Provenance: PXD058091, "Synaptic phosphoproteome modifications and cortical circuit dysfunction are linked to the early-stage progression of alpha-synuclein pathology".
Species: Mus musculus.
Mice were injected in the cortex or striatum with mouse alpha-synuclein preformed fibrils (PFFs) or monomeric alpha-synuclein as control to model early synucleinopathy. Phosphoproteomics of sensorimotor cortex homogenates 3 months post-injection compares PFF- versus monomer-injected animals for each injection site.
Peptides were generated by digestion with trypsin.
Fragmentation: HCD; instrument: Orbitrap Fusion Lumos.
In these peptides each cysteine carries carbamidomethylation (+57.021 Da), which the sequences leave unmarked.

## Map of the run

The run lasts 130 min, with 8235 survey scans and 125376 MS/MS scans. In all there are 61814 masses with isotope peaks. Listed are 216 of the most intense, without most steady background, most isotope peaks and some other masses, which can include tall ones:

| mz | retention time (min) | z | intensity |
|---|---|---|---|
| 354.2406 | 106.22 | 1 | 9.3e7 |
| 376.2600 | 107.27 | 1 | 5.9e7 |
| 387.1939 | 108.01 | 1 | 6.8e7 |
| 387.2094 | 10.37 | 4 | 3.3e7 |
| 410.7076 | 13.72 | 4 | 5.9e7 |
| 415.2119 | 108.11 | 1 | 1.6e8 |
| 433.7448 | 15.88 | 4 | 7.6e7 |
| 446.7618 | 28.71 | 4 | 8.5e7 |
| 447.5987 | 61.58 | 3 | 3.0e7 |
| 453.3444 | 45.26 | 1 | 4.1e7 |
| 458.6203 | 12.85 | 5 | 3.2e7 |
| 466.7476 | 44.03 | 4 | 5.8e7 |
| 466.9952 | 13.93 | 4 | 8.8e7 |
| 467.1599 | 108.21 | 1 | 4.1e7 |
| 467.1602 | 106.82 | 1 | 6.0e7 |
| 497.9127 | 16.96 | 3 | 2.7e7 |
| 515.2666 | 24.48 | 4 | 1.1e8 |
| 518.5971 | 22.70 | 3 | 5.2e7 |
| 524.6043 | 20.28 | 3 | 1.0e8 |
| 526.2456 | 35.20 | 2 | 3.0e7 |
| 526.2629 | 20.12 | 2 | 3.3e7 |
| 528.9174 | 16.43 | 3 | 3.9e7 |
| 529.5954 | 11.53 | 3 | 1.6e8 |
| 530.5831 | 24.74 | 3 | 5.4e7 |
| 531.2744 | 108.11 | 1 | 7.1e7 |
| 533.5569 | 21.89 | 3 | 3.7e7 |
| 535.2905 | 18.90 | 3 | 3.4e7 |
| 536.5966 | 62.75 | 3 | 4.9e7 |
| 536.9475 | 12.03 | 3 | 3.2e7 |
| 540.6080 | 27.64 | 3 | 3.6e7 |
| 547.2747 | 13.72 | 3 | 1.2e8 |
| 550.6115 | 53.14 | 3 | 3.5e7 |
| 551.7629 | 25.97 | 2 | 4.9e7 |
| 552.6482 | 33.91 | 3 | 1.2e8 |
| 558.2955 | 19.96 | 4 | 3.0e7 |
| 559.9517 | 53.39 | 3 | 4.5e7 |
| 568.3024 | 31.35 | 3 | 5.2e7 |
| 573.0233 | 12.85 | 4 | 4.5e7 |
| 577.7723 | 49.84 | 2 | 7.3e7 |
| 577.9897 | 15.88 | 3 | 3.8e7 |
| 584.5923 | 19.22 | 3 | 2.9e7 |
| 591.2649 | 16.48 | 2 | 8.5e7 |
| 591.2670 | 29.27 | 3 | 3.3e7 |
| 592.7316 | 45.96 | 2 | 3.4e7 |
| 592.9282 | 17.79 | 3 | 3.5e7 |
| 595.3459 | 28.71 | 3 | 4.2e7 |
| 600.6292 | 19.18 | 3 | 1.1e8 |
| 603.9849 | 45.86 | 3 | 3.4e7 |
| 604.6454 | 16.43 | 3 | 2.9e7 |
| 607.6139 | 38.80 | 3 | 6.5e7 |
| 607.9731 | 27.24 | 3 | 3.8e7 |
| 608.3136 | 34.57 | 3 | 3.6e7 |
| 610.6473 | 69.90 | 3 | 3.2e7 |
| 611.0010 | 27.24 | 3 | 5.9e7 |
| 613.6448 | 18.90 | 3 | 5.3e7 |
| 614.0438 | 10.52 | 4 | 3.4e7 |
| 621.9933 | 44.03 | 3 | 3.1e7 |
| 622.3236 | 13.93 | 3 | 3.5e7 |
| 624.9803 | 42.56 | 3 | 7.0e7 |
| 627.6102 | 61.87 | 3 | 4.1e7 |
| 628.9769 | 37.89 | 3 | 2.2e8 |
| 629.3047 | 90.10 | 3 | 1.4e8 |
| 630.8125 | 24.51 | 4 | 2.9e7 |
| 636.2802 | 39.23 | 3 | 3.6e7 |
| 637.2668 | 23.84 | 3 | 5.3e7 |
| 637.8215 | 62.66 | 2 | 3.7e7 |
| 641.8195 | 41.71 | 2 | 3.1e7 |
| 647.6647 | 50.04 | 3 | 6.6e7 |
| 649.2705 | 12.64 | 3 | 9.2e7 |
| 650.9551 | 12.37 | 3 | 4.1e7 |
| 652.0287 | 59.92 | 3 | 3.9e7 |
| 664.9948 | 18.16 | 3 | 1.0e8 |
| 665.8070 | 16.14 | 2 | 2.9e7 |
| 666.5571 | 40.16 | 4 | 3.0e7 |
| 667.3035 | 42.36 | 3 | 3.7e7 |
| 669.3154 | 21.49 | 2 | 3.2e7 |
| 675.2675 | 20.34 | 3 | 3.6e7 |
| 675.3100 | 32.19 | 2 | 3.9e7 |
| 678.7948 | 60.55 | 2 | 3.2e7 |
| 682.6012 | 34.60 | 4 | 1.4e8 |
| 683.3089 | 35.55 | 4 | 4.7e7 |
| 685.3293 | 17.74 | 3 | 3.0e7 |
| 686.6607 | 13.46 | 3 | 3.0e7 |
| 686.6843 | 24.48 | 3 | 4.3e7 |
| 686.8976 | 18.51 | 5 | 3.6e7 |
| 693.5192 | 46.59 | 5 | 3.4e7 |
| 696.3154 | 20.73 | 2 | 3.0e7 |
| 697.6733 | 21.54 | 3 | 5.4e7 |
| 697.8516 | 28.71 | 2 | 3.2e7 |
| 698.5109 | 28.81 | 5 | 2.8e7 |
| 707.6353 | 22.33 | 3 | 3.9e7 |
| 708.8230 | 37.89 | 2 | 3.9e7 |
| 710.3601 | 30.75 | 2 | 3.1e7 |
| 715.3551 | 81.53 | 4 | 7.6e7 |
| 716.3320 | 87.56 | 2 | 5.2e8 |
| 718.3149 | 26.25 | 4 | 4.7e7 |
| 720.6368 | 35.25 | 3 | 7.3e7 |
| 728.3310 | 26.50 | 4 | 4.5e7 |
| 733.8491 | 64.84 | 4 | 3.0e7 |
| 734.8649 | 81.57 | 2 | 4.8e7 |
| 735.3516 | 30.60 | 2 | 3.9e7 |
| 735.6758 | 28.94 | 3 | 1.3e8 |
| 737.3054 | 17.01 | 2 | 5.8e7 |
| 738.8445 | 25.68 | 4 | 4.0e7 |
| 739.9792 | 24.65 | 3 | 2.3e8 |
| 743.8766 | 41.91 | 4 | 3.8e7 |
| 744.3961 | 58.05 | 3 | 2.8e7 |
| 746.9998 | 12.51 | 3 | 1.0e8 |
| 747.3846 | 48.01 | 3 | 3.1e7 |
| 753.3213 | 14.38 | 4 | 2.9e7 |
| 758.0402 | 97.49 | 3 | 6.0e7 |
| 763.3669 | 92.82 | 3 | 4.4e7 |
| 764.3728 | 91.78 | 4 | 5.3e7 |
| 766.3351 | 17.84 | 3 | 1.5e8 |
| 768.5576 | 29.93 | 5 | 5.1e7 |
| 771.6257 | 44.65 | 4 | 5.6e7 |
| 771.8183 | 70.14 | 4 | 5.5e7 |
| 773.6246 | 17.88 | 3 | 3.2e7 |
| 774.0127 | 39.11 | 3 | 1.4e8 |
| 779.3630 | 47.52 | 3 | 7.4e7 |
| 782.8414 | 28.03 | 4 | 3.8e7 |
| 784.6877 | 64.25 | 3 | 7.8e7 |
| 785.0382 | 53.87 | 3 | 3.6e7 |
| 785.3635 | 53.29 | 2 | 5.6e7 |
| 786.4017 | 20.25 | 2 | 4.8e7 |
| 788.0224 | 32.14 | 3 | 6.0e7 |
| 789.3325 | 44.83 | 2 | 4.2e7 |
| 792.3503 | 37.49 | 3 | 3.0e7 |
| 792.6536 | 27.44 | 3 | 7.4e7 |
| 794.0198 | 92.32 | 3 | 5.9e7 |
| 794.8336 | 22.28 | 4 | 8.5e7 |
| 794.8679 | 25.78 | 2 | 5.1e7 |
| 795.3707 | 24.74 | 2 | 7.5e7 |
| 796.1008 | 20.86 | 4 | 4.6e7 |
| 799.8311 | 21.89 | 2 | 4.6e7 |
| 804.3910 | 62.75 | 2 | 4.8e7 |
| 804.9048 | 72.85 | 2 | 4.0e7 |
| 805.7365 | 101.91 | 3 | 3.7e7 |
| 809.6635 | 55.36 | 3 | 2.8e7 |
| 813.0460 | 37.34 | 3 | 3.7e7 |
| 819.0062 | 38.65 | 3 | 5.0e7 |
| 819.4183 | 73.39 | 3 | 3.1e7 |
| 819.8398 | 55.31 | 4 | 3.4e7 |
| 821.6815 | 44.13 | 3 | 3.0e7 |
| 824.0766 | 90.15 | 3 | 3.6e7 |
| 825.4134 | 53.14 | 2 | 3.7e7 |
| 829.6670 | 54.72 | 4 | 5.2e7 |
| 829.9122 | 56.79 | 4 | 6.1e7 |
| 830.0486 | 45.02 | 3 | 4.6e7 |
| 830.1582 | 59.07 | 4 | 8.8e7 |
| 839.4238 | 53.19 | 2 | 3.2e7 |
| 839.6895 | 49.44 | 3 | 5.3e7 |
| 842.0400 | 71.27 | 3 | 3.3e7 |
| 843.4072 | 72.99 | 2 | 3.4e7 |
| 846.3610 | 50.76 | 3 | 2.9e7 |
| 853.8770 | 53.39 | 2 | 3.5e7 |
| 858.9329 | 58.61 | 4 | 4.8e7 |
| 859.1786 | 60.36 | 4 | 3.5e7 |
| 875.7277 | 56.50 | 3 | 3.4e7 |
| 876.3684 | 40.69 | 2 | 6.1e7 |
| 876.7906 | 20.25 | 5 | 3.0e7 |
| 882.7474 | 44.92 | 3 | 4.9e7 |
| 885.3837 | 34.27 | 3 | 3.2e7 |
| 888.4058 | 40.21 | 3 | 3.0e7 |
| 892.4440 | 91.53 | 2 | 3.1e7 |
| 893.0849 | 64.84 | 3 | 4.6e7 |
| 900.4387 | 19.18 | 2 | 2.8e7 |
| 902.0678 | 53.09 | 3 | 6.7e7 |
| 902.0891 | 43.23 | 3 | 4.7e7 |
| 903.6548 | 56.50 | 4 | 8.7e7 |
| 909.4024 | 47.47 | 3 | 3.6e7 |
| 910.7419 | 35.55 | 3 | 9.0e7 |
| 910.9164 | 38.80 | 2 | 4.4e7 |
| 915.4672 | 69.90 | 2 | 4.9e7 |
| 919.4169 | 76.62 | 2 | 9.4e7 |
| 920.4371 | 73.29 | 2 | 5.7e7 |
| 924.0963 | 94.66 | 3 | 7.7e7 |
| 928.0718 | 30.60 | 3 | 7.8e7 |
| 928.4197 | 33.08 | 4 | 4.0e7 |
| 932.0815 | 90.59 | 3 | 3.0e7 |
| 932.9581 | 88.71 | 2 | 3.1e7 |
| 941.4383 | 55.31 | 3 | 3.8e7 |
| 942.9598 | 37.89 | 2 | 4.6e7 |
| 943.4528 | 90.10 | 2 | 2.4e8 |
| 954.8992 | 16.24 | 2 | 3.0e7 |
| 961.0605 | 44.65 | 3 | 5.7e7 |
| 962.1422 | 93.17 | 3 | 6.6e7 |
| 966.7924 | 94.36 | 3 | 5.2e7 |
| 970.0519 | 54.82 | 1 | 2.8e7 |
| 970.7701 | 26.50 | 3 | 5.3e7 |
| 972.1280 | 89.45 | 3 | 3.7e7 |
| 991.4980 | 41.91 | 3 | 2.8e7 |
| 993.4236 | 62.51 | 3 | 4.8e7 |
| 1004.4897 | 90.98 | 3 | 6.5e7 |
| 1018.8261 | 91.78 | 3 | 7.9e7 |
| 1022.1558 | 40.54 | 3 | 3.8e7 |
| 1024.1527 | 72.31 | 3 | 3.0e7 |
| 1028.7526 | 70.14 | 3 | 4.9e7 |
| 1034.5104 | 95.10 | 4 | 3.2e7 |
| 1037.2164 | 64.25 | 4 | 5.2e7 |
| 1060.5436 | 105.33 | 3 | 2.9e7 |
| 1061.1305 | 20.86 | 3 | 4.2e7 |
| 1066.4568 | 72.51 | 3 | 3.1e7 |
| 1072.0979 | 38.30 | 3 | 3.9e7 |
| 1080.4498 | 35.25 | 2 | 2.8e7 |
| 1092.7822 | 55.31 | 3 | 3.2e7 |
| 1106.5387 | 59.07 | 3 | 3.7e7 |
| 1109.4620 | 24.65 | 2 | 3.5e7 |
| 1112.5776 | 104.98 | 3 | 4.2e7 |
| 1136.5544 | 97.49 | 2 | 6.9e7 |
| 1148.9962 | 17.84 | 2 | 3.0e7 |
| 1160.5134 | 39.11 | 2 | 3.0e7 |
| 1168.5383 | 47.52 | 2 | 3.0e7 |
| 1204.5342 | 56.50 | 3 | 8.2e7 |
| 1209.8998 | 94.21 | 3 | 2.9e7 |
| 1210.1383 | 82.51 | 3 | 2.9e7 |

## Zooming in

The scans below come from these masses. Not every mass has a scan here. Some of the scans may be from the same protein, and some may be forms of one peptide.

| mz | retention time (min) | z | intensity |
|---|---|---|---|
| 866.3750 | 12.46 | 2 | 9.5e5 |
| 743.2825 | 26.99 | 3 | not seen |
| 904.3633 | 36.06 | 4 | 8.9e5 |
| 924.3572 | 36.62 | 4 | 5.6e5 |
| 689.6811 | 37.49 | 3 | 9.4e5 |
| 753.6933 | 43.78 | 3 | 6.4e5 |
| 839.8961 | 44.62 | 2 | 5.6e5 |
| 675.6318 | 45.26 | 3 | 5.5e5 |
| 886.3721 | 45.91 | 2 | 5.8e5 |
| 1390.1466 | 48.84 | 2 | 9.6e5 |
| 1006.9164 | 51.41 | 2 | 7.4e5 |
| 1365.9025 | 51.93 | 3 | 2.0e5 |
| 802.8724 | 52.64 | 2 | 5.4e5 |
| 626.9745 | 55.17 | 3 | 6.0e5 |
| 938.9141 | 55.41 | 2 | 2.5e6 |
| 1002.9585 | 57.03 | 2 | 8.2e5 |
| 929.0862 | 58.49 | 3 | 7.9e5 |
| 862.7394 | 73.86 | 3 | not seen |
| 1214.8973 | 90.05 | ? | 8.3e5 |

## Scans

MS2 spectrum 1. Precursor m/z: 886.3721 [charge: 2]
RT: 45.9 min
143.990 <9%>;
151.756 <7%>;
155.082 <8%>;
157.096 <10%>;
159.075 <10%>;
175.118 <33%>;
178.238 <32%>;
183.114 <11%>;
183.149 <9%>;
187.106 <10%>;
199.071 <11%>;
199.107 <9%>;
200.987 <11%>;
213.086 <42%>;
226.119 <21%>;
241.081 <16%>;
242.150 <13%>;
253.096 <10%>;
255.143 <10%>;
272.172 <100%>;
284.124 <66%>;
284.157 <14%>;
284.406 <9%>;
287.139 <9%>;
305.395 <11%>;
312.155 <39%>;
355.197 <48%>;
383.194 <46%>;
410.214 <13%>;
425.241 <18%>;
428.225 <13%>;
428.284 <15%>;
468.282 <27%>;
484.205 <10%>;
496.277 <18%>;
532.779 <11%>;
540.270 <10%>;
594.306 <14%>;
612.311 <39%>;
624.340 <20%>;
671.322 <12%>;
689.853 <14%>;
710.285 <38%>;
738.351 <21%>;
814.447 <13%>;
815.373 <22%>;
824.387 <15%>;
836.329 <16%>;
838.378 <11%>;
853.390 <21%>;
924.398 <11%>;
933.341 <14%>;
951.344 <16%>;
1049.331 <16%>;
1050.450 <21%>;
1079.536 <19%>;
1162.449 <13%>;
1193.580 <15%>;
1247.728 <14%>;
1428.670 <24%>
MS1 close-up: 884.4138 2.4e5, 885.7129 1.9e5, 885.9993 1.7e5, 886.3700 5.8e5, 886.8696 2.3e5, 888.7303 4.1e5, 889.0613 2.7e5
Matched peaks: 175.118 y1; 272.172 y2; 710.285 y6; 1049.331 y9; 284.124 b3; 383.194 b4; 496.277 b5; 624.340 b6; 255.143 y2-NH3; 428.225 y4-H3PO4; 612.311 y6-H3PO4; 836.329 y8-H3PO4; 951.344 y9-H3PO4; 355.197 a4; 468.282 a5; 312.155 int. PDV; 425.241 int. PDVL
Hits:
* APDVLQVDGS[Phospho]PSSS[Phospho]PR (90%)
* APDVLQVDGS[Phospho]PSS[Phospho]SPR (5%)
Protein: Cut-like homeobox 1 (Cux1, H3BLJ7)

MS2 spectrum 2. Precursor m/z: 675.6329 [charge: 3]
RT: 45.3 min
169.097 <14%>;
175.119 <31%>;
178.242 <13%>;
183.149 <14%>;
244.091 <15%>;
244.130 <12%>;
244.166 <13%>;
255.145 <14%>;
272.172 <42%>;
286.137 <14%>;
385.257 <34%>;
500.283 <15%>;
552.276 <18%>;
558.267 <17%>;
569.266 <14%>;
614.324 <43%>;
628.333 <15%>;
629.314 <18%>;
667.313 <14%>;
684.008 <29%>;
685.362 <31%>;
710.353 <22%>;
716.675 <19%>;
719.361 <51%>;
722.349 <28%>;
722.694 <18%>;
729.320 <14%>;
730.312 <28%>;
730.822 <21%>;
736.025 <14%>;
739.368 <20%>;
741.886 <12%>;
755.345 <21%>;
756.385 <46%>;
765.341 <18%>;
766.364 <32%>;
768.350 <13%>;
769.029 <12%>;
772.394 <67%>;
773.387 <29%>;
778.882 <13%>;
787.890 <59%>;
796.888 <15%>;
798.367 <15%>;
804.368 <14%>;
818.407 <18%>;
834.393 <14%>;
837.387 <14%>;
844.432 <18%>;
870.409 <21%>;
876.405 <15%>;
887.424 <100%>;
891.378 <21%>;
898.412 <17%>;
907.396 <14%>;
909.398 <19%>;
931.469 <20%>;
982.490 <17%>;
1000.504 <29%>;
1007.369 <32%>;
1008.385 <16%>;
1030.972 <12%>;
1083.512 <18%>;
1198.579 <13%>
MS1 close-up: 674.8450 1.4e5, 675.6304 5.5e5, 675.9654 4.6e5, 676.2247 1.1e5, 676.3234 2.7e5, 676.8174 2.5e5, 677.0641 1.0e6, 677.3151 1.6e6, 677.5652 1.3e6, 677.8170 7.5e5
Matched peaks: 175.119 y1; 272.172 y2; 385.257 y3; 500.283 y4; 614.324 y5; 685.362 y6; 772.394 y7; 887.424 y8; 1000.504 y9; 255.145 y2-NH3; 982.490 y9-H2O; 741.886 y14-H3PO4++; 1007.369 b9-H2O
Hits:
* [Acetyl]-ATDDKSS[Phospho]PTLDSANDLPR (75%)
* [Acetyl]-ATDDKS[Phospho]SPTLDSANDLPR (20%)
Protein: 1-phosphatidylinositol 3-phosphate 5-kinase (Pikfyve, Q9Z1T6)

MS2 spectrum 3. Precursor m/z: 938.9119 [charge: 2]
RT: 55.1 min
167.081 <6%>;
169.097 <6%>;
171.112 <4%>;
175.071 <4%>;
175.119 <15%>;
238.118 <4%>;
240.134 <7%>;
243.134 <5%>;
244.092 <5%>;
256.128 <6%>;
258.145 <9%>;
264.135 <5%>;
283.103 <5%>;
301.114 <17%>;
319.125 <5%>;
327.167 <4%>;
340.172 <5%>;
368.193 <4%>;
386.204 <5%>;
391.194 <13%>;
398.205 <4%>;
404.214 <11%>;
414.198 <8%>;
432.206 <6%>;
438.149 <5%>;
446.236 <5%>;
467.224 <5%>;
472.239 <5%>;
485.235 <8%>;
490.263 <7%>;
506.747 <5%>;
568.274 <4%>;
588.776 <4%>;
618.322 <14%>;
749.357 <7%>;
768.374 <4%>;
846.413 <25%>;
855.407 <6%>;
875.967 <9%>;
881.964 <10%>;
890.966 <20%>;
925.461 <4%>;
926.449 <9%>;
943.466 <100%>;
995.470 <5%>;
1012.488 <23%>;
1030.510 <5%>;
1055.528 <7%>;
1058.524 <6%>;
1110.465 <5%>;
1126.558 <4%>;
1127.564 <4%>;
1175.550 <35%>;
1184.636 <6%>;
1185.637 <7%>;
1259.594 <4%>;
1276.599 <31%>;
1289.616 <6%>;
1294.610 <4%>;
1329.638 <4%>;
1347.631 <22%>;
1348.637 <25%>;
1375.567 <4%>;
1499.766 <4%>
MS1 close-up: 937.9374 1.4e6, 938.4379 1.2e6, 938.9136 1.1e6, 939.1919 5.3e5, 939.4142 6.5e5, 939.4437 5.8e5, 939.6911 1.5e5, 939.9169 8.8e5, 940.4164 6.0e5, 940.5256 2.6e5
Matched peaks: 175.119 y1; 391.194 y3; 490.263 y4; 618.322 y6; 749.357 y7; 846.413 y8; 943.466 y9; 472.239 y9++; 1110.465 y10; 175.071 b2; 319.125 b4; 432.206 b5; 925.461 y9-H2O; 926.449 y9-NH3; 1012.488 y10-H3PO4; 506.747 y10-H3PO4++; 1175.550 y11-H3PO4; 1276.599 y12-H3PO4; 1347.631 y13-H3PO4; 244.092 b3-H2O; 301.114 b4-H2O; 414.198 b5-H2O; 485.235 b6-H2O; 404.214 a5; 171.112 int. GL; 240.134 int. SGL-H2O; 258.145 int. SGL; 1348.637 y13-H3PO4 iso1
Hits:
* SSSGLATYS[Phospho]PPMGAVSER (99%)
Protein: Neurofibromin (Nf1, Q04690)

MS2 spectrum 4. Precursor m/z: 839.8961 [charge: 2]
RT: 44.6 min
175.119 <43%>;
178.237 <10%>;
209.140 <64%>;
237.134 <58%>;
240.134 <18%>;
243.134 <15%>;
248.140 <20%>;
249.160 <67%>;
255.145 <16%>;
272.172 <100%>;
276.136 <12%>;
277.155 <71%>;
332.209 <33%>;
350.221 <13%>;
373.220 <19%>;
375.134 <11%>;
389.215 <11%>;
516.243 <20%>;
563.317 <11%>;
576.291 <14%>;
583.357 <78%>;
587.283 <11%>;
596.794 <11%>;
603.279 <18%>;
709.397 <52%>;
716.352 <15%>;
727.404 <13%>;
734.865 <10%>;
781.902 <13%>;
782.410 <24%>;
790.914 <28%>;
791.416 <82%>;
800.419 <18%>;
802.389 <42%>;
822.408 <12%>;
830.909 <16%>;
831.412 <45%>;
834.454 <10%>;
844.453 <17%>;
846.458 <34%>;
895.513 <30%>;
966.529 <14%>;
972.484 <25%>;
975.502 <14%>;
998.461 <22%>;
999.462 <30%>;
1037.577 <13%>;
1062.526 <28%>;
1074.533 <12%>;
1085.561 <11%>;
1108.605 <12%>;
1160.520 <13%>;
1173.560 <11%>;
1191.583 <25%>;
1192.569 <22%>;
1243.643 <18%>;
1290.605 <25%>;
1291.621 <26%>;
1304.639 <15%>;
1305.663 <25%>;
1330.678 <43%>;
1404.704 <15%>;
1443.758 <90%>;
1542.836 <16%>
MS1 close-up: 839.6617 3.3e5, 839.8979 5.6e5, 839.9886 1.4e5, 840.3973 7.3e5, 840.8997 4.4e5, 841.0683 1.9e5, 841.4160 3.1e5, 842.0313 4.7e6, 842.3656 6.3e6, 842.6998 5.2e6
Matched peaks: 175.119 y1; 272.172 y2; 373.220 y3; 583.357 y5; 1160.520 y10; 277.155 b2; 255.145 y2-NH3; 709.397 y7-H3PO4; 846.458 y8-H3PO4; 975.502 y9-H3PO4; 1062.526 y10-H3PO4; 1191.583 y11-H3PO4; 998.461 b9-H3PO4; 249.160 a2; 790.914 prec-H3PO4++
Hits:
* IYLESEHGS[Phospho]PLTPR (98%)
Protein: BCL11 transcription factor A (Bcl11a, Q9QYE3)

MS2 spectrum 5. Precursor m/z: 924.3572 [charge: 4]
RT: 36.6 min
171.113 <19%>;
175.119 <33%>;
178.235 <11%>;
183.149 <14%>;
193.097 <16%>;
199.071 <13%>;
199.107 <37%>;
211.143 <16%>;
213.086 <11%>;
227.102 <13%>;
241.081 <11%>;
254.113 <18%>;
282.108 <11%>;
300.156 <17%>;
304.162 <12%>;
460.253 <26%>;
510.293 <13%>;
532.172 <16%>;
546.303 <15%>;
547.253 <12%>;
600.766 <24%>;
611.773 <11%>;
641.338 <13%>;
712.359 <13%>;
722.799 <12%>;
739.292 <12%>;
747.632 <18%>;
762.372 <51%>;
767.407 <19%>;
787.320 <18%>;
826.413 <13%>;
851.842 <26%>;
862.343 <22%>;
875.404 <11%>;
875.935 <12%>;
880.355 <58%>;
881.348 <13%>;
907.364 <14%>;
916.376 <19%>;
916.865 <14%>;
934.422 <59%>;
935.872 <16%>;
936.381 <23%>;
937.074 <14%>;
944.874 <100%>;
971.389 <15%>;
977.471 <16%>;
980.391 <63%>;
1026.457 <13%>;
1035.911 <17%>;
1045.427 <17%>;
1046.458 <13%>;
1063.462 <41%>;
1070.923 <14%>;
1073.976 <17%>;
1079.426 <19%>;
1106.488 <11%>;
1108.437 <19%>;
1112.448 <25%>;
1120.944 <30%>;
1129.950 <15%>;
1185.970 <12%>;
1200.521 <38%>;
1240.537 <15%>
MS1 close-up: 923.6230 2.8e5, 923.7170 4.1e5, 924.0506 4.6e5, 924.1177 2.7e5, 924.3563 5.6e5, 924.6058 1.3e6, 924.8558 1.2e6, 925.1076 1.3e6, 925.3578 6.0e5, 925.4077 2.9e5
Matched peaks: 175.119 y1; 304.162 y2; 546.303 y4; 762.372 y6; 934.422 y8; 1063.462 y9; 1200.521 y10; 600.766 y10++; 722.799 y12++; 787.320 y13++; 851.842 y14++; 944.874 y16++; 980.391 y17++; 199.107 b2; 300.156 b3; 510.293 b5; 641.338 b6; 826.413 b8; 1108.437 b10; 907.364 y15-H2O++; 935.872 y16-H2O++; 971.389 y17-H2O++; 1035.911 y18-H2O++; 1079.426 y19-H3PO4++; 1129.950 y20-H3PO4++; 171.113 a2; 183.149 int. PL-CO; 211.143 int. PL; 936.381 y16-H2O++ iso1
Hits:
* TPTPLMANDS[Phospho]TETS[Phospho]EAGEEEEDHEGDSENKER (55%)
* TPTPLMANDST[Phospho]ETS[Phospho]EAGEEEEDHEGDSENKER (25%)
* TPTPLMANDS[Phospho]TET[Phospho]SEAGEEEEDHEGDSENKER (10%)
Protein: Synaptic vesicle membrane protein VAT-1 homolog-like (Vat1l, Q80TB8)

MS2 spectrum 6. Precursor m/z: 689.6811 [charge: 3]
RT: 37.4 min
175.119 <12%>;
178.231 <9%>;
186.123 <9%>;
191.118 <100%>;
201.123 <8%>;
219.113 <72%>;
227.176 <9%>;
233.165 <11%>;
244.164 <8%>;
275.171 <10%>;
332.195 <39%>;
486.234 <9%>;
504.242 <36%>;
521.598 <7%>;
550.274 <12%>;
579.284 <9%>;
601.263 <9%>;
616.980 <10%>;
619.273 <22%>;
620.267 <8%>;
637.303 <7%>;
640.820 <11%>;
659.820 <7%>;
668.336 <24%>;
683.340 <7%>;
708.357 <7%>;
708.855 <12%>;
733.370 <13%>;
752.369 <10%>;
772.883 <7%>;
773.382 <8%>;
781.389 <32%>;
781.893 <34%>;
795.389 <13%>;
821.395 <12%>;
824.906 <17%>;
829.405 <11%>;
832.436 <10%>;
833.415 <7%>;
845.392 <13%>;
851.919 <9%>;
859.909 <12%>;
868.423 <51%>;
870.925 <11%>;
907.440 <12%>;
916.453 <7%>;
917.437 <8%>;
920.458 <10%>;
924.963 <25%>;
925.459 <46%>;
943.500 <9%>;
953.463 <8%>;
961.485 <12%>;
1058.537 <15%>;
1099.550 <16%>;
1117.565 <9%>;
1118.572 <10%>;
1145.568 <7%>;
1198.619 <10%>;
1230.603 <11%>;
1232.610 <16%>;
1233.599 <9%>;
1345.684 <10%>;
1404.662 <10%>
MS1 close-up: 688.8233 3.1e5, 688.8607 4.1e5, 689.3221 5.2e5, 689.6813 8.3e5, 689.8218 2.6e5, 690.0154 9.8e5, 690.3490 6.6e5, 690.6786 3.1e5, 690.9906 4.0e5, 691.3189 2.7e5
Matched peaks: no assignments
Hits: unidentified

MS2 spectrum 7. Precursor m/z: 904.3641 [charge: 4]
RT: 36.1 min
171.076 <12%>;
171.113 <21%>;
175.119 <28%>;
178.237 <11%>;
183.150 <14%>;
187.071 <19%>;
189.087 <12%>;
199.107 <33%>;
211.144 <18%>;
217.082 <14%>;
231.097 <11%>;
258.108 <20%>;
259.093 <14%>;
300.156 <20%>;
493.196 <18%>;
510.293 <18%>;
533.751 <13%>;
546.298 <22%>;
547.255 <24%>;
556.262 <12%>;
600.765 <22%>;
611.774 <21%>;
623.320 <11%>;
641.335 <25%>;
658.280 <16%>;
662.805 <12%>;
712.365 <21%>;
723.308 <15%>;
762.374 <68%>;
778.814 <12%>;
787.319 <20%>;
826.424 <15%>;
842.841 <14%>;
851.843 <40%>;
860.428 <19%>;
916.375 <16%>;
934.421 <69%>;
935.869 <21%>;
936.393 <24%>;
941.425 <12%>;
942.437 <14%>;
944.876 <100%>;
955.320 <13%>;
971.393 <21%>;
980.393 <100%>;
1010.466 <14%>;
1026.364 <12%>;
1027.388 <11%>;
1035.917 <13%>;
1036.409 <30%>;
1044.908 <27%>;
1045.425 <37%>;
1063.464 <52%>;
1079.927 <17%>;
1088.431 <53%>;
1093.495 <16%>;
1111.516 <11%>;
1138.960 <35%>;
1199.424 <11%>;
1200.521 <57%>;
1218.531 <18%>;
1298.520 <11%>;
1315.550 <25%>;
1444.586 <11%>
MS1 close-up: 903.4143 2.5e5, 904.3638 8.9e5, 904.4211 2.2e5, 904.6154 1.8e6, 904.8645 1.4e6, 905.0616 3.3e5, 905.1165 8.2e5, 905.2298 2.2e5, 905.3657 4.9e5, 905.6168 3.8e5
Matched peaks: 175.119 y1; 546.298 y4; 762.374 y6; 934.421 y8; 1063.464 y9; 1200.521 y10; 600.765 y10++; 1315.550 y11; 658.280 y11++; 1444.586 y12; 787.319 y13++; 851.843 y14++; 916.375 y15++; 944.876 y16++; 980.393 y17++; 1044.908 y18++; 1088.431 y19++; 1138.960 y20++; 199.107 b2; 300.156 b3; 510.293 b5; 641.335 b6; 712.365 b7; 1298.520 y11-NH3; 778.814 y13-NH3++; 842.841 y14-H2O++; 935.869 y16-H2O++; 971.393 y17-H2O++; 1035.917 y18-H2O++; 1036.409 y18-NH3++; 1079.927 y19-NH3++; 623.320 b6-H2O; 1010.466 b10-H3PO4; 1111.516 b11-H3PO4; 171.113 a2; 171.076 int. TS-H2O; 183.150 int. PL-CO; 187.071 int. GE; 189.087 int. TS; 211.144 int. PL; 217.082 int. SE; 231.097 int. TE; 258.108 int. EAG; 259.093 int. EE
Hits:
* TPTPLMANDS[Phospho]TETSEAGEEEEDHEGDSENKER (80%)
* TPTPLMANDST[Phospho]ETSEAGEEEEDHEGDSENKER (20%)
Protein: Synaptic vesicle membrane protein VAT-1 homolog-like (Vat1l, Q80TB8)

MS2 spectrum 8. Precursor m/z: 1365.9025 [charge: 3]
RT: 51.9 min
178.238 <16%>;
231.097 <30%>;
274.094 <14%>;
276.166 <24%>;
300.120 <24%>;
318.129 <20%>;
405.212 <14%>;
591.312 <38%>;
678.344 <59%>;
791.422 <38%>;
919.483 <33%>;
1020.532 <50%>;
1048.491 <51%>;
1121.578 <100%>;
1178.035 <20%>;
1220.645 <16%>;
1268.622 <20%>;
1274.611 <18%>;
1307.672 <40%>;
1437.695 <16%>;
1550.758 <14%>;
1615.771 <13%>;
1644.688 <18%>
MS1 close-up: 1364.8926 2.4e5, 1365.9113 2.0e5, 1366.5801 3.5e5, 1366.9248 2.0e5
Matched peaks: 276.166 y2; 405.212 y3; 591.312 y5; 678.344 y6; 791.422 y7; 919.483 y8; 1020.532 y9; 1121.578 y10; 1220.645 y11; 1307.672 y12; 1550.758 y14; 231.097 b2; 318.129 b3; 1048.491 b10; 300.120 b3-H2O; 1644.688 b16-H3PO4
Hits:
* TESVSEASTRPEGES[Phospho]DPEGADSSCNESVTTQLSSVETR (55%)
* TESVSEASTRPEGESDPEGADS[Phospho]SCNESVTTQLSSVETR (15%)
* TESVSEASTRPEGESDPEGADSS[Phospho]CNESVTTQLSSVETR (10%)
Protein: E3 ubiquitin-protein ligase HECW2 (Hecw2, Q6I6G8), if the peptide is right

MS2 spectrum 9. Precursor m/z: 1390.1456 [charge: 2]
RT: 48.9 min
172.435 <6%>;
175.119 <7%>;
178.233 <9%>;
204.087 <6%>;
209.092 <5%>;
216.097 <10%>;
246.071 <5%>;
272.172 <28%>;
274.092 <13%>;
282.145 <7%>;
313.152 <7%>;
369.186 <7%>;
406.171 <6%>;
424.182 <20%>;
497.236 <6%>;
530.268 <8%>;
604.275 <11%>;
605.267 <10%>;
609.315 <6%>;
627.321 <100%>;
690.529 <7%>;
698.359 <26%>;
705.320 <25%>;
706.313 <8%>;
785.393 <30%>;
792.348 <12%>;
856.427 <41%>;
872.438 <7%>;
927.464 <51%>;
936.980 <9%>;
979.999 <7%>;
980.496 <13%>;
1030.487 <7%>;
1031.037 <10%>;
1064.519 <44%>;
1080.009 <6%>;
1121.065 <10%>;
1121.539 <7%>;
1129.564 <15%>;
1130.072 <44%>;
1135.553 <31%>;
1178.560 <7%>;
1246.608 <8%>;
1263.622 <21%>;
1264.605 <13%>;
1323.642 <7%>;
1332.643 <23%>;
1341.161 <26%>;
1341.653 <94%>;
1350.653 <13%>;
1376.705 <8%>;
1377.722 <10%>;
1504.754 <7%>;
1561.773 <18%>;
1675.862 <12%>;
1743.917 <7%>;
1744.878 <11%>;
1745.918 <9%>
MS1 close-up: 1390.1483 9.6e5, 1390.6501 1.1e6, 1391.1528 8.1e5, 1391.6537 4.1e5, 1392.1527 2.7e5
Matched peaks: 175.119 y1; 272.172 y2; 530.268 y5; 627.321 y6; 698.359 y7; 785.393 y8; 856.427 y9; 927.464 y10; 1064.519 y11; 1135.553 y12; 1263.622 y13; 1376.705 y14; 1504.754 y15; 1561.773 y16; 1178.560 y23++; 209.092 b2; 424.182 b4; 369.186 y3-NH3; 609.315 y6-H2O; 1744.878 y18-NH3; 979.999 y20-H3PO4++; 1129.564 y23-H3PO4++; 406.171 b4-H2O; 604.275 b6-H2O; 705.320 b7-H2O; 792.348 b8-H3PO4; 1341.161 prec-H3PO4++; 216.097 int. SQ; 313.152 int. PSQ; 980.496 y20-H3PO4++ iso1
Hits:
* [Gln->pyro-Glu]-QPSQPTTS[Phospho]QSLGQLQAHAASAPGSNPR (55%)
* [Gln->pyro-Glu]-QPSQPTTSQS[Phospho]LGQLQAHAASAPGSNPR (35%)
Protein: Isoform 4 of Synaptotagmin-7 (Syt7, Q9R0N7-4) (or a close relative)

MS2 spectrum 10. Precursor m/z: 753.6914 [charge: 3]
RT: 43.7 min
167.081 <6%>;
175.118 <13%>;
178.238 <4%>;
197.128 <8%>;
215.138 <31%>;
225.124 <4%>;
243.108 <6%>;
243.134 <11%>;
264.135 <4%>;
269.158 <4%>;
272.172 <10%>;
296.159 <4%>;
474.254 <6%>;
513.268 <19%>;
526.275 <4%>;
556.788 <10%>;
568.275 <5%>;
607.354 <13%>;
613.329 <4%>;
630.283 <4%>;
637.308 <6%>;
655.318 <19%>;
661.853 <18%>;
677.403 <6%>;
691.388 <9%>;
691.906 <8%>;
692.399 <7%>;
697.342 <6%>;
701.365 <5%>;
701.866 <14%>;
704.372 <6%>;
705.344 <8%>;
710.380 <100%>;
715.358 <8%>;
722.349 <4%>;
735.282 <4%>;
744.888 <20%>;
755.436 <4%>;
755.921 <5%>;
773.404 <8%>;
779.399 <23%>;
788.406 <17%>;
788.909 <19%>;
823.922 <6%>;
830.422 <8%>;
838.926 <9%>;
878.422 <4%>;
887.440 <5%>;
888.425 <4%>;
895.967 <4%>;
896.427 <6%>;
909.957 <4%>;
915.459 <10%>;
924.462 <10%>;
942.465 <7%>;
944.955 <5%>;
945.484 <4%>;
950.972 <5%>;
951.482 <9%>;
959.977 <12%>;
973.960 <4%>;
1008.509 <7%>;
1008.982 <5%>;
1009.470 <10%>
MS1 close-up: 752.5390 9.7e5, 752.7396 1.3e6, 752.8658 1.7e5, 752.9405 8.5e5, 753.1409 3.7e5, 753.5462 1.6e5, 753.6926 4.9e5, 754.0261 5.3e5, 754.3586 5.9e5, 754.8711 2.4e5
Matched peaks: 175.118 y1; 715.358 y6; 513.268 y9++; 556.788 y10++; 613.329 y11++; 661.853 y12++; 710.380 y13++; 944.955 y17++; 1008.982 y19++; 243.134 b2; 697.342 y6-H2O; 1008.509 y9-NH3; 701.365 y13-H2O++; 701.866 y13-NH3++; 744.888 y14-H3PO4++; 788.406 y15-H3PO4++; 838.926 y16-H3PO4++; 895.967 y17-H3PO4++; 924.462 y18-H3PO4++; 959.977 y19-H3PO4++; 225.124 b2-H2O; 296.159 b3-H2O; 568.275 b6-H2O; 215.138 a2; 243.108 int. AGN; 788.909 y15-H3PO4++ iso1
Hits:
* ELAGNTSS[Phospho]PPLSPGRPSPMQR (98%)
Protein: BCL11 transcription factor A (Bcl11a, Q9QYE3)

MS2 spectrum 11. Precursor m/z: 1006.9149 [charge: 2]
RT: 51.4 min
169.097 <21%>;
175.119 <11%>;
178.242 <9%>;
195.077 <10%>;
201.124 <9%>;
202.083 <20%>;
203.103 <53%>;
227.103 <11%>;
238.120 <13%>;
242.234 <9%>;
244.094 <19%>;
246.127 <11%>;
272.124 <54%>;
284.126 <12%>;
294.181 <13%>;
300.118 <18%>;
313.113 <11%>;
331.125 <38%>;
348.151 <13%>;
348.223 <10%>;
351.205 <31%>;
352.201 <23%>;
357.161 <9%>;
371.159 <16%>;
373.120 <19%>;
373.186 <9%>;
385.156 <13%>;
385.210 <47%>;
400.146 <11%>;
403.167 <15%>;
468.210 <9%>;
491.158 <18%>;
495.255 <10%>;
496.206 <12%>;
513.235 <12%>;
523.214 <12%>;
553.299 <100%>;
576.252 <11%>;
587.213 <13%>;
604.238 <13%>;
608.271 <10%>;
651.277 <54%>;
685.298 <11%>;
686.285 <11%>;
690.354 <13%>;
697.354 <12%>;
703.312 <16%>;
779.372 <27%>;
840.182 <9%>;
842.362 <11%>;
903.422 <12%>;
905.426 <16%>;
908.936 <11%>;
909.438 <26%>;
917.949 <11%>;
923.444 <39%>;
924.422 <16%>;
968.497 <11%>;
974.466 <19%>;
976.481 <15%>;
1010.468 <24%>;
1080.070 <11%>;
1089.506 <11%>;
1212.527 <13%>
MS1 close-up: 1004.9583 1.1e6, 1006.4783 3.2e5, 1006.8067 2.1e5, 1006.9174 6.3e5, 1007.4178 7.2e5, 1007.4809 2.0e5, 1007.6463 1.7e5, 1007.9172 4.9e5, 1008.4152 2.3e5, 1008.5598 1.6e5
Matched peaks: 203.103 y2; 651.277 y6; 202.083 b2; 331.125 b3; 491.158 b4; 604.238 b5; 703.312 b6; 272.124 y3-H3PO4; 385.210 y4-H3PO4; 553.299 y6-H3PO4; 697.354 y8-H3PO4; 923.444 y10-H3PO4; 1010.468 y11-H3PO4; 1212.527 y13-H3PO4; 313.113 b3-H2O; 587.213 b5-NH3; 685.298 b6-H2O; 686.285 b6-NH3; 169.097 int. PA; 227.103 int. PE; 244.094 int. NE; 284.126 int. PEG; 300.118 int. DSP; 371.159 int. SPEG; 385.156 int. ECL-H2O; 403.167 int. ECL; 468.210 int. PEGSP
Hits:
* SNECLVSDSPEGSPALS[Phospho]PS (99%)
Protein: RUN domain-containing protein 3A (Rundc3a, O08576)

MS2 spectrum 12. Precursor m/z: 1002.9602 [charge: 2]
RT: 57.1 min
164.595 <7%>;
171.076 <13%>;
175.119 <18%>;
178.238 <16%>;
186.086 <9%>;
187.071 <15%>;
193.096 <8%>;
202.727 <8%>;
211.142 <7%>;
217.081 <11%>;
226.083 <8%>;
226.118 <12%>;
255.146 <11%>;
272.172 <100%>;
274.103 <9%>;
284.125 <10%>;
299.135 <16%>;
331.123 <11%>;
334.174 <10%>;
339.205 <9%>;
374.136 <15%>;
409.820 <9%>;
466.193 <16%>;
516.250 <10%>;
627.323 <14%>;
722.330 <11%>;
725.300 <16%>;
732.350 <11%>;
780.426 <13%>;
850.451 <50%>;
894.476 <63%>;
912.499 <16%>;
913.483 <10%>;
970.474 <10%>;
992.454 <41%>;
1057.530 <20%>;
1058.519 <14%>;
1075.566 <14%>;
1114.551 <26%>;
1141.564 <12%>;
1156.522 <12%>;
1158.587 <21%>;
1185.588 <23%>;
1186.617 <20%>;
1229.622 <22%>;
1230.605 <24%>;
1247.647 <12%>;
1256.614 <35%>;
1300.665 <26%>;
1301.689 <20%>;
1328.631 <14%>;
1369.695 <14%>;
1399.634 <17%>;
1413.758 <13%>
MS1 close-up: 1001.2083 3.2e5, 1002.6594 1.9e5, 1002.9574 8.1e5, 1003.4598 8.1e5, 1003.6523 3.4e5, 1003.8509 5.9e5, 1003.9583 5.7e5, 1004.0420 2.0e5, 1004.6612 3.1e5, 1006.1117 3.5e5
Matched peaks: 175.119 y1; 272.172 y2; 725.300 y6; 992.454 y9; 274.103 b3; 331.123 b4; 255.146 y2-NH3; 627.323 y6-H3PO4; 894.476 y9-H3PO4; 1158.587 y11-H3PO4; 1229.622 y12-H3PO4; 1300.665 y13-H3PO4; 1413.758 y14-H3PO4; 334.174 int. GYL
Hits:
* GSEGYLAATYPAVGQTS[Phospho]PR (95%)
Protein: Neurofibromin (Nf1, Q04690)

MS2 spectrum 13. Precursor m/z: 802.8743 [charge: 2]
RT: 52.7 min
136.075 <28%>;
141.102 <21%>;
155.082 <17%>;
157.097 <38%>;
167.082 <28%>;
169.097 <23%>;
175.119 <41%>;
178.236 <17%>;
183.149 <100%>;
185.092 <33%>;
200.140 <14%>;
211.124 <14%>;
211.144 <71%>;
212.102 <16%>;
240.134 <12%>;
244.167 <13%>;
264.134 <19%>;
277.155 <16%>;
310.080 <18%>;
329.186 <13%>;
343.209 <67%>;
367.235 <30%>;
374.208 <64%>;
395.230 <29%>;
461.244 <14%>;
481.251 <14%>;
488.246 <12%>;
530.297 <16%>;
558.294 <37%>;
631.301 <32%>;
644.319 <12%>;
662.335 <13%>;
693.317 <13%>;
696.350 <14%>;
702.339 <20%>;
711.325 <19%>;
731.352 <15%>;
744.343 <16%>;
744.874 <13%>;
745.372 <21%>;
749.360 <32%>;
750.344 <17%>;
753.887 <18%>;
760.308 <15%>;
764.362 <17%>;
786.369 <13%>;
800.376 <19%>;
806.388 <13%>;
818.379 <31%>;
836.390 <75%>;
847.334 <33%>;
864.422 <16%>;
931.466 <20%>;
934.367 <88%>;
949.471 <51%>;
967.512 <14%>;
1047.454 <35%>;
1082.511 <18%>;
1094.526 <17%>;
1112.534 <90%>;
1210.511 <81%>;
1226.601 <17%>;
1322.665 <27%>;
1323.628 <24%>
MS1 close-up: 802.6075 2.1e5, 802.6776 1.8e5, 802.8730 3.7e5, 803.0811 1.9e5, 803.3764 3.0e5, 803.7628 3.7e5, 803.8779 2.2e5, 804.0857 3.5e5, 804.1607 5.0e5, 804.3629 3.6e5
Matched peaks: 175.119 y1; 343.209 y3; 760.308 y6; 847.334 y7; 934.367 y8; 1047.454 y9; 1210.511 y10; 185.092 b2; 395.230 b4; 558.294 b5; 662.335 y6-H3PO4; 749.360 y7-H3PO4; 836.390 y8-H3PO4; 949.471 y9-H3PO4; 1112.534 y10-H3PO4; 1322.665 y12-H3PO4; 167.082 b2-H2O; 264.134 b3-H2O; 157.097 a2; 367.235 a4; 530.297 a5; 753.887 prec-H3PO4++; 141.102 int. PA-CO; 169.097 int. PA; 183.149 int. PI-CO; 211.144 int. PI; 277.155 int. IY; 374.208 int. PIY; 136.075 imm Y
Hits:
* PSPIYISSYSS[Phospho]PAR (90%)
* PSPIYISSYS[Phospho]SPAR (5%)
Protein: Plakophilin-4 (Pkp4, Q68FH0)

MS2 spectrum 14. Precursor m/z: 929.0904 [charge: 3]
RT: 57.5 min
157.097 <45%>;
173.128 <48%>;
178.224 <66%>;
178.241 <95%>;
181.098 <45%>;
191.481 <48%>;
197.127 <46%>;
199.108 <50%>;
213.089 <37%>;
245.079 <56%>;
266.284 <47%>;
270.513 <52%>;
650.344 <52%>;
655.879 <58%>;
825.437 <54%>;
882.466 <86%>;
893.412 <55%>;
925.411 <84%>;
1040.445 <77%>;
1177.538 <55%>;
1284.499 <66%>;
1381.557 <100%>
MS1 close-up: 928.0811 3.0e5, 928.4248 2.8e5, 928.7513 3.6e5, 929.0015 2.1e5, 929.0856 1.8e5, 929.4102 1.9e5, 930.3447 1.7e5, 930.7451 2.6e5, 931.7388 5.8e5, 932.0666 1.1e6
Matched peaks: 650.344 y6; 925.411 y8; 1040.445 y9; 1284.499 y11; 1381.557 y12; 825.437 b8; 882.466 b9
Hits:
* KASNPVEVGIQVT[Phospho]PEDDDCLSTSSR picked at isotope +1 (90%)
Protein: BCL11 transcription factor A (Bcl11a, Q9QYE3)

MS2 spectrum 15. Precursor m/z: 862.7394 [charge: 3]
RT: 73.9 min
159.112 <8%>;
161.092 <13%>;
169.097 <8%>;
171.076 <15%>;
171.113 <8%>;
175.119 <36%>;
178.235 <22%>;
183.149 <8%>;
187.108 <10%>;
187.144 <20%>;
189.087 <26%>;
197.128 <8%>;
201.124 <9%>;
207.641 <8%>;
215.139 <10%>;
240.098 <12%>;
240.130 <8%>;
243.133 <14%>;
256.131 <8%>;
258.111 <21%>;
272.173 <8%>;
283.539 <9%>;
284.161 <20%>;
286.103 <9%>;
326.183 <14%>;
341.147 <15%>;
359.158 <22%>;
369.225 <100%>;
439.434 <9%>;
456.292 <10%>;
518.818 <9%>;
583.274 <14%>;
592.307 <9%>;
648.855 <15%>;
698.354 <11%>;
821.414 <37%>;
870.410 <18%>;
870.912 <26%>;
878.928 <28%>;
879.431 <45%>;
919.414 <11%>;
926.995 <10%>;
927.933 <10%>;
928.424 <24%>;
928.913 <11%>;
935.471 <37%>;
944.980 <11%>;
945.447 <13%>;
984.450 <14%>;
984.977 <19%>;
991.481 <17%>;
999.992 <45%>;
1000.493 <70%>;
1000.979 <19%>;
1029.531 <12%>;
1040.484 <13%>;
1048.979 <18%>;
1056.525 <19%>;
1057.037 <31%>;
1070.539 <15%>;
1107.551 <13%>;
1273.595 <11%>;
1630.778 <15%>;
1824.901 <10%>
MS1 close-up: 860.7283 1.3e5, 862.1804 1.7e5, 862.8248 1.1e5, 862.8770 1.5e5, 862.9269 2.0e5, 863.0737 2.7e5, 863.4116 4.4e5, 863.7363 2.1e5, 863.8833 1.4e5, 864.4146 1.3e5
Matched peaks: 175.119 y1; 272.173 y2; 369.225 y3; 870.410 y15++; 927.933 y16++; 984.450 y17++; 1048.979 y18++; 189.087 b2; 1070.539 y10-H3PO4; 592.307 y11-H3PO4++; 648.855 y12-H3PO4++; 821.414 y15-H3PO4++; 878.928 y16-H3PO4++; 919.414 y16-NH3++; 935.471 y17-H3PO4++; 999.992 y18-H3PO4++; 1040.484 y18-NH3++; 1056.525 y19-H3PO4++; 171.076 b2-H2O; 258.111 b3-H2O; 359.158 b4-H2O; 161.092 a2; 187.144 int. TL-CO; 197.128 int. TL-H2O; 201.124 int. IS; 215.139 int. TL; 243.133 int. LE; 870.912 y15++ iso1; 879.431 y16-H3PO4++ iso1; 1000.493 y18-H3PO4++ iso1
Hits:
* TSSTLEIDTEDLISTSSRNS[Phospho]PPR (55%)
* TSSTLEIDTEDLISTSS[Phospho]RNSPPR (15%)
* TSSTLEIDTEDLIS[Phospho]TSSRNSPPR (10%)
* TSSTLEIDTEDLISTS[Phospho]SRNSPPR (10%)
Protein: E3 ubiquitin-protein ligase HECW2 (Hecw2, Q6I6G8)

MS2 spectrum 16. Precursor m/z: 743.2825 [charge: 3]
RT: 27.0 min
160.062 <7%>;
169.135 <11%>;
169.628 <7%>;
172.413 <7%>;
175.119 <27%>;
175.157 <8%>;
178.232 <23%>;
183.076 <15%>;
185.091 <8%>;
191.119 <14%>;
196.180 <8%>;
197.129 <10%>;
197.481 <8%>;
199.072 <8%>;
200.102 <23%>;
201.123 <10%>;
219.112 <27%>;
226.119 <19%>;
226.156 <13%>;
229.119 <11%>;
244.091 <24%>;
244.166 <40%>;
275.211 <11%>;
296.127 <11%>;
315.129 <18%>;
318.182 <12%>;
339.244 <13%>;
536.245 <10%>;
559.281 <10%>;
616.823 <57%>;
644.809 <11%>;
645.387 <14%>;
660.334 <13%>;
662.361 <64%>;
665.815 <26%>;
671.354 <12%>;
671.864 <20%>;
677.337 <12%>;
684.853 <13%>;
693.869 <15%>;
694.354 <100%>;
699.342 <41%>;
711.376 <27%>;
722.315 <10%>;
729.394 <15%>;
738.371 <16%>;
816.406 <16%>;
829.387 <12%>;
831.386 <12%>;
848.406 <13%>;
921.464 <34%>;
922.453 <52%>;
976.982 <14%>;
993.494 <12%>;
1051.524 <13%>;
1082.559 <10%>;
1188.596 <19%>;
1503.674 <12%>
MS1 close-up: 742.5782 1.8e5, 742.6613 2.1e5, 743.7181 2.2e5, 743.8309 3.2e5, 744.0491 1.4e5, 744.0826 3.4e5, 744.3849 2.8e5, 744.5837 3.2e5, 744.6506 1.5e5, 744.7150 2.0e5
Matched peaks: no assignments
Hits: no peptide assigned

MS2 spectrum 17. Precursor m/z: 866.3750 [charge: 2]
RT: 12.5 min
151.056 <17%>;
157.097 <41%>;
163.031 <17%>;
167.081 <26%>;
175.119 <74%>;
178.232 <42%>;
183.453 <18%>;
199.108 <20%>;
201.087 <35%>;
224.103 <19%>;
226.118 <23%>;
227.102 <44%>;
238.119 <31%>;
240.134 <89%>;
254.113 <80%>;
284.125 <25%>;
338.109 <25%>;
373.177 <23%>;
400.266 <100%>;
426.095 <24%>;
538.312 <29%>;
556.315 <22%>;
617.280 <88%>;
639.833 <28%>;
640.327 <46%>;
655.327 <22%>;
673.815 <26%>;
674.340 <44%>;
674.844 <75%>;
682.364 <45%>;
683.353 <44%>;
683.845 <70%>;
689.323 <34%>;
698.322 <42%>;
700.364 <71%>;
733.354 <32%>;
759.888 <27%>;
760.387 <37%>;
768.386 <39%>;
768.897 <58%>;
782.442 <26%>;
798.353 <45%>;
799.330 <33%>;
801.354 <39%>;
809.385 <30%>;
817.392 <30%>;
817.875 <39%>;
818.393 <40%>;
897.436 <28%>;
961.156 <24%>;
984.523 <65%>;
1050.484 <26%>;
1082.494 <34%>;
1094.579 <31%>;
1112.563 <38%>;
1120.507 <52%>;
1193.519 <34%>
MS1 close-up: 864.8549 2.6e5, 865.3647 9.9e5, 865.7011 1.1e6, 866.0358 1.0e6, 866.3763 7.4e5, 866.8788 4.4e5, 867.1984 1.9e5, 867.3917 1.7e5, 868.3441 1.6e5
Matched peaks: 175.119 y1; 400.266 y3; 798.353 y7; 897.436 y8; 1082.494 y10; 338.109 b3; 556.315 y5-H3PO4; 700.364 y7-H3PO4; 984.523 y10-H3PO4; 1112.563 y11-H3PO4; 1193.519 y11-NH3; 689.323 y13-NH3++; 240.134 b3-H3PO4; 817.392 prec-H3PO4++
Hits:
* VAS[Phospho]PSQGQVGSSS[Phospho]PKR (85%)
* VAS[Phospho]PSQGQVGSS[Phospho]SPKR (10%)
Protein: Plakophilin-4 (Pkp4, Q68FH0)

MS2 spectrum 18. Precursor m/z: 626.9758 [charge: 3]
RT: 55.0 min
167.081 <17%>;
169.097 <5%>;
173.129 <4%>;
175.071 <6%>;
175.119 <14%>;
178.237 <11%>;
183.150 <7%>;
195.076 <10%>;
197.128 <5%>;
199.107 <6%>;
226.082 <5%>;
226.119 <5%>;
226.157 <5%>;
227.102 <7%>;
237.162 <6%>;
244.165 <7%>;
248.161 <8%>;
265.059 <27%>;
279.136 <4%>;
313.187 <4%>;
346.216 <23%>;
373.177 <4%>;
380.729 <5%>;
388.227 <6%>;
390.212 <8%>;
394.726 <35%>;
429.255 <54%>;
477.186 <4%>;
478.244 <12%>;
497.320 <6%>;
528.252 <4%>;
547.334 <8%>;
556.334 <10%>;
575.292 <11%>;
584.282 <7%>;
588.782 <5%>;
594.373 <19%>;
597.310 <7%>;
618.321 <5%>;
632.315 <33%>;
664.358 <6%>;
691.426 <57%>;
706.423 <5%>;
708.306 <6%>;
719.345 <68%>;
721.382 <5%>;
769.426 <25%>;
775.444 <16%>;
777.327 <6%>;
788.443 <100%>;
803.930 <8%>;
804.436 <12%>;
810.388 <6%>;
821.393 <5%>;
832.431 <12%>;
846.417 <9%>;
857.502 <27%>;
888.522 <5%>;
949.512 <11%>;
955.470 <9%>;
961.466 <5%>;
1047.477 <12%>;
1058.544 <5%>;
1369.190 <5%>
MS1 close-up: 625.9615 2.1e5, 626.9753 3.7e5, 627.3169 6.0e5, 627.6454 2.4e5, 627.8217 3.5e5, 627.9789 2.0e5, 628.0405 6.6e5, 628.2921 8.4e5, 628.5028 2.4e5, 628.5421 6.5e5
Matched peaks: 175.119 y1; 390.212 y3; 575.292 y5; 632.315 y6; 719.345 y7; 832.431 y8; 961.466 y9; 664.358 y12++; 769.426 y14++; 175.071 b2; 708.306 b6; 821.393 b7; 1047.477 b9; 373.177 y3-NH3; 803.930 y15-H3PO4++; 949.512 b9-H3PO4; 706.423 int. PIRLPE; 804.436 y15-H3PO4++ iso1
Hits:
* SSS[Phospho]PIRLPEISGGQTNR (98%)
Protein: 1-phosphatidylinositol 3-phosphate 5-kinase (Pikfyve, Q9Z1T6)

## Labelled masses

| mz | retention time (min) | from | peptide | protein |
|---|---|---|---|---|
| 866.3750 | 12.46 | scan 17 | VAS[Phospho]PSQGQVGSSS[Phospho]PKR (site uncertain) | Pkp4 |
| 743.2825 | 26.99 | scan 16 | unlabelled | - |
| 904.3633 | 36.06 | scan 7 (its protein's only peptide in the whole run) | TPTPLMANDS[Phospho]TETSEAGEEEEDHEGDSENKER (site uncertain) | Vat1l (rests on one peptide) |
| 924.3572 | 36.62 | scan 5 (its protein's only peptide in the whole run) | TPTPLMANDS[Phospho]TETS[Phospho]EAGEEEEDHEGDSENKER (site uncertain) | Vat1l (rests on one peptide) |
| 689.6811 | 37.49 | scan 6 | unlabelled | - |
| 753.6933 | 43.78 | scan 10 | ELAGNTSS[Phospho]PPLSPGRPSPMQR | Bcl11a |
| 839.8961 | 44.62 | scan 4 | IYLESEHGS[Phospho]PLTPR | Bcl11a |
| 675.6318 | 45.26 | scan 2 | [Acetyl]-ATDDKSS[Phospho]PTLDSANDLPR (site uncertain) | Pikfyve |
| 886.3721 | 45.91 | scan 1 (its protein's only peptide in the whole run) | APDVLQVDGS[Phospho]PSSS[Phospho]PR (site uncertain) | Cux1 (rests on one peptide) |
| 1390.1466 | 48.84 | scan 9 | [Gln->pyro-Glu]-QPSQPTTS[Phospho]QSLGQLQAHAASAPGSNPR (site uncertain) | Syt7 (or a close relative) |
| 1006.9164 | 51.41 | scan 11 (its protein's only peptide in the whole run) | SNECLVSDSPEGSPALS[Phospho]PS | Rundc3a (rests on one peptide) |
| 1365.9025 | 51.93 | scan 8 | TESVSEASTRPEGES[Phospho]DPEGADSSCNESVTTQLSSVETR (uncertain) | Hecw2, if the peptide is right |
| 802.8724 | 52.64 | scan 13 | PSPIYISSYSS[Phospho]PAR (site uncertain) | Pkp4 |
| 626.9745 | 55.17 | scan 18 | SSS[Phospho]PIRLPEISGGQTNR | Pikfyve |
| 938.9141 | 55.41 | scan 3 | SSSGLATYS[Phospho]PPMGAVSER | Nf1 |
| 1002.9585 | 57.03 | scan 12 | GSEGYLAATYPAVGQTS[Phospho]PR | Nf1 |
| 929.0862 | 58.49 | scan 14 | KASNPVEVGIQVT[Phospho]PEDDDCLSTSSR picked at isotope +1 | Bcl11a |
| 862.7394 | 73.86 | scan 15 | TSSTLEIDTEDLISTSSRNS[Phospho]PPR (site uncertain) | Hecw2 |
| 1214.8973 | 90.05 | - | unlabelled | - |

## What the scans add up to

- Scans 2 and 18: 2 peptides of 1-phosphatidylinositol 3-phosphate 5-kinase (Pikfyve, Q9Z1T6). These scans cover residues 2-19 and 1711-1727 of its 2097 residues.
- Scans 3 and 12: 2 peptides of Neurofibromin (Nf1, Q04690). These scans cover residues 858-875 and 2501-2519 of its 2841 residues.
- Scans 4, 10 and 14: 3 peptides of BCL11 transcription factor A (Bcl11a, Q9QYE3). These scans cover residues 94-118, 197-210 and 321-341 of its 835 residues.
- Scans 13 and 17: 2 peptides of Plakophilin-4 (Pkp4, Q68FH0). These scans cover residues 324-339 and 1089-1102 of its 1190 residues.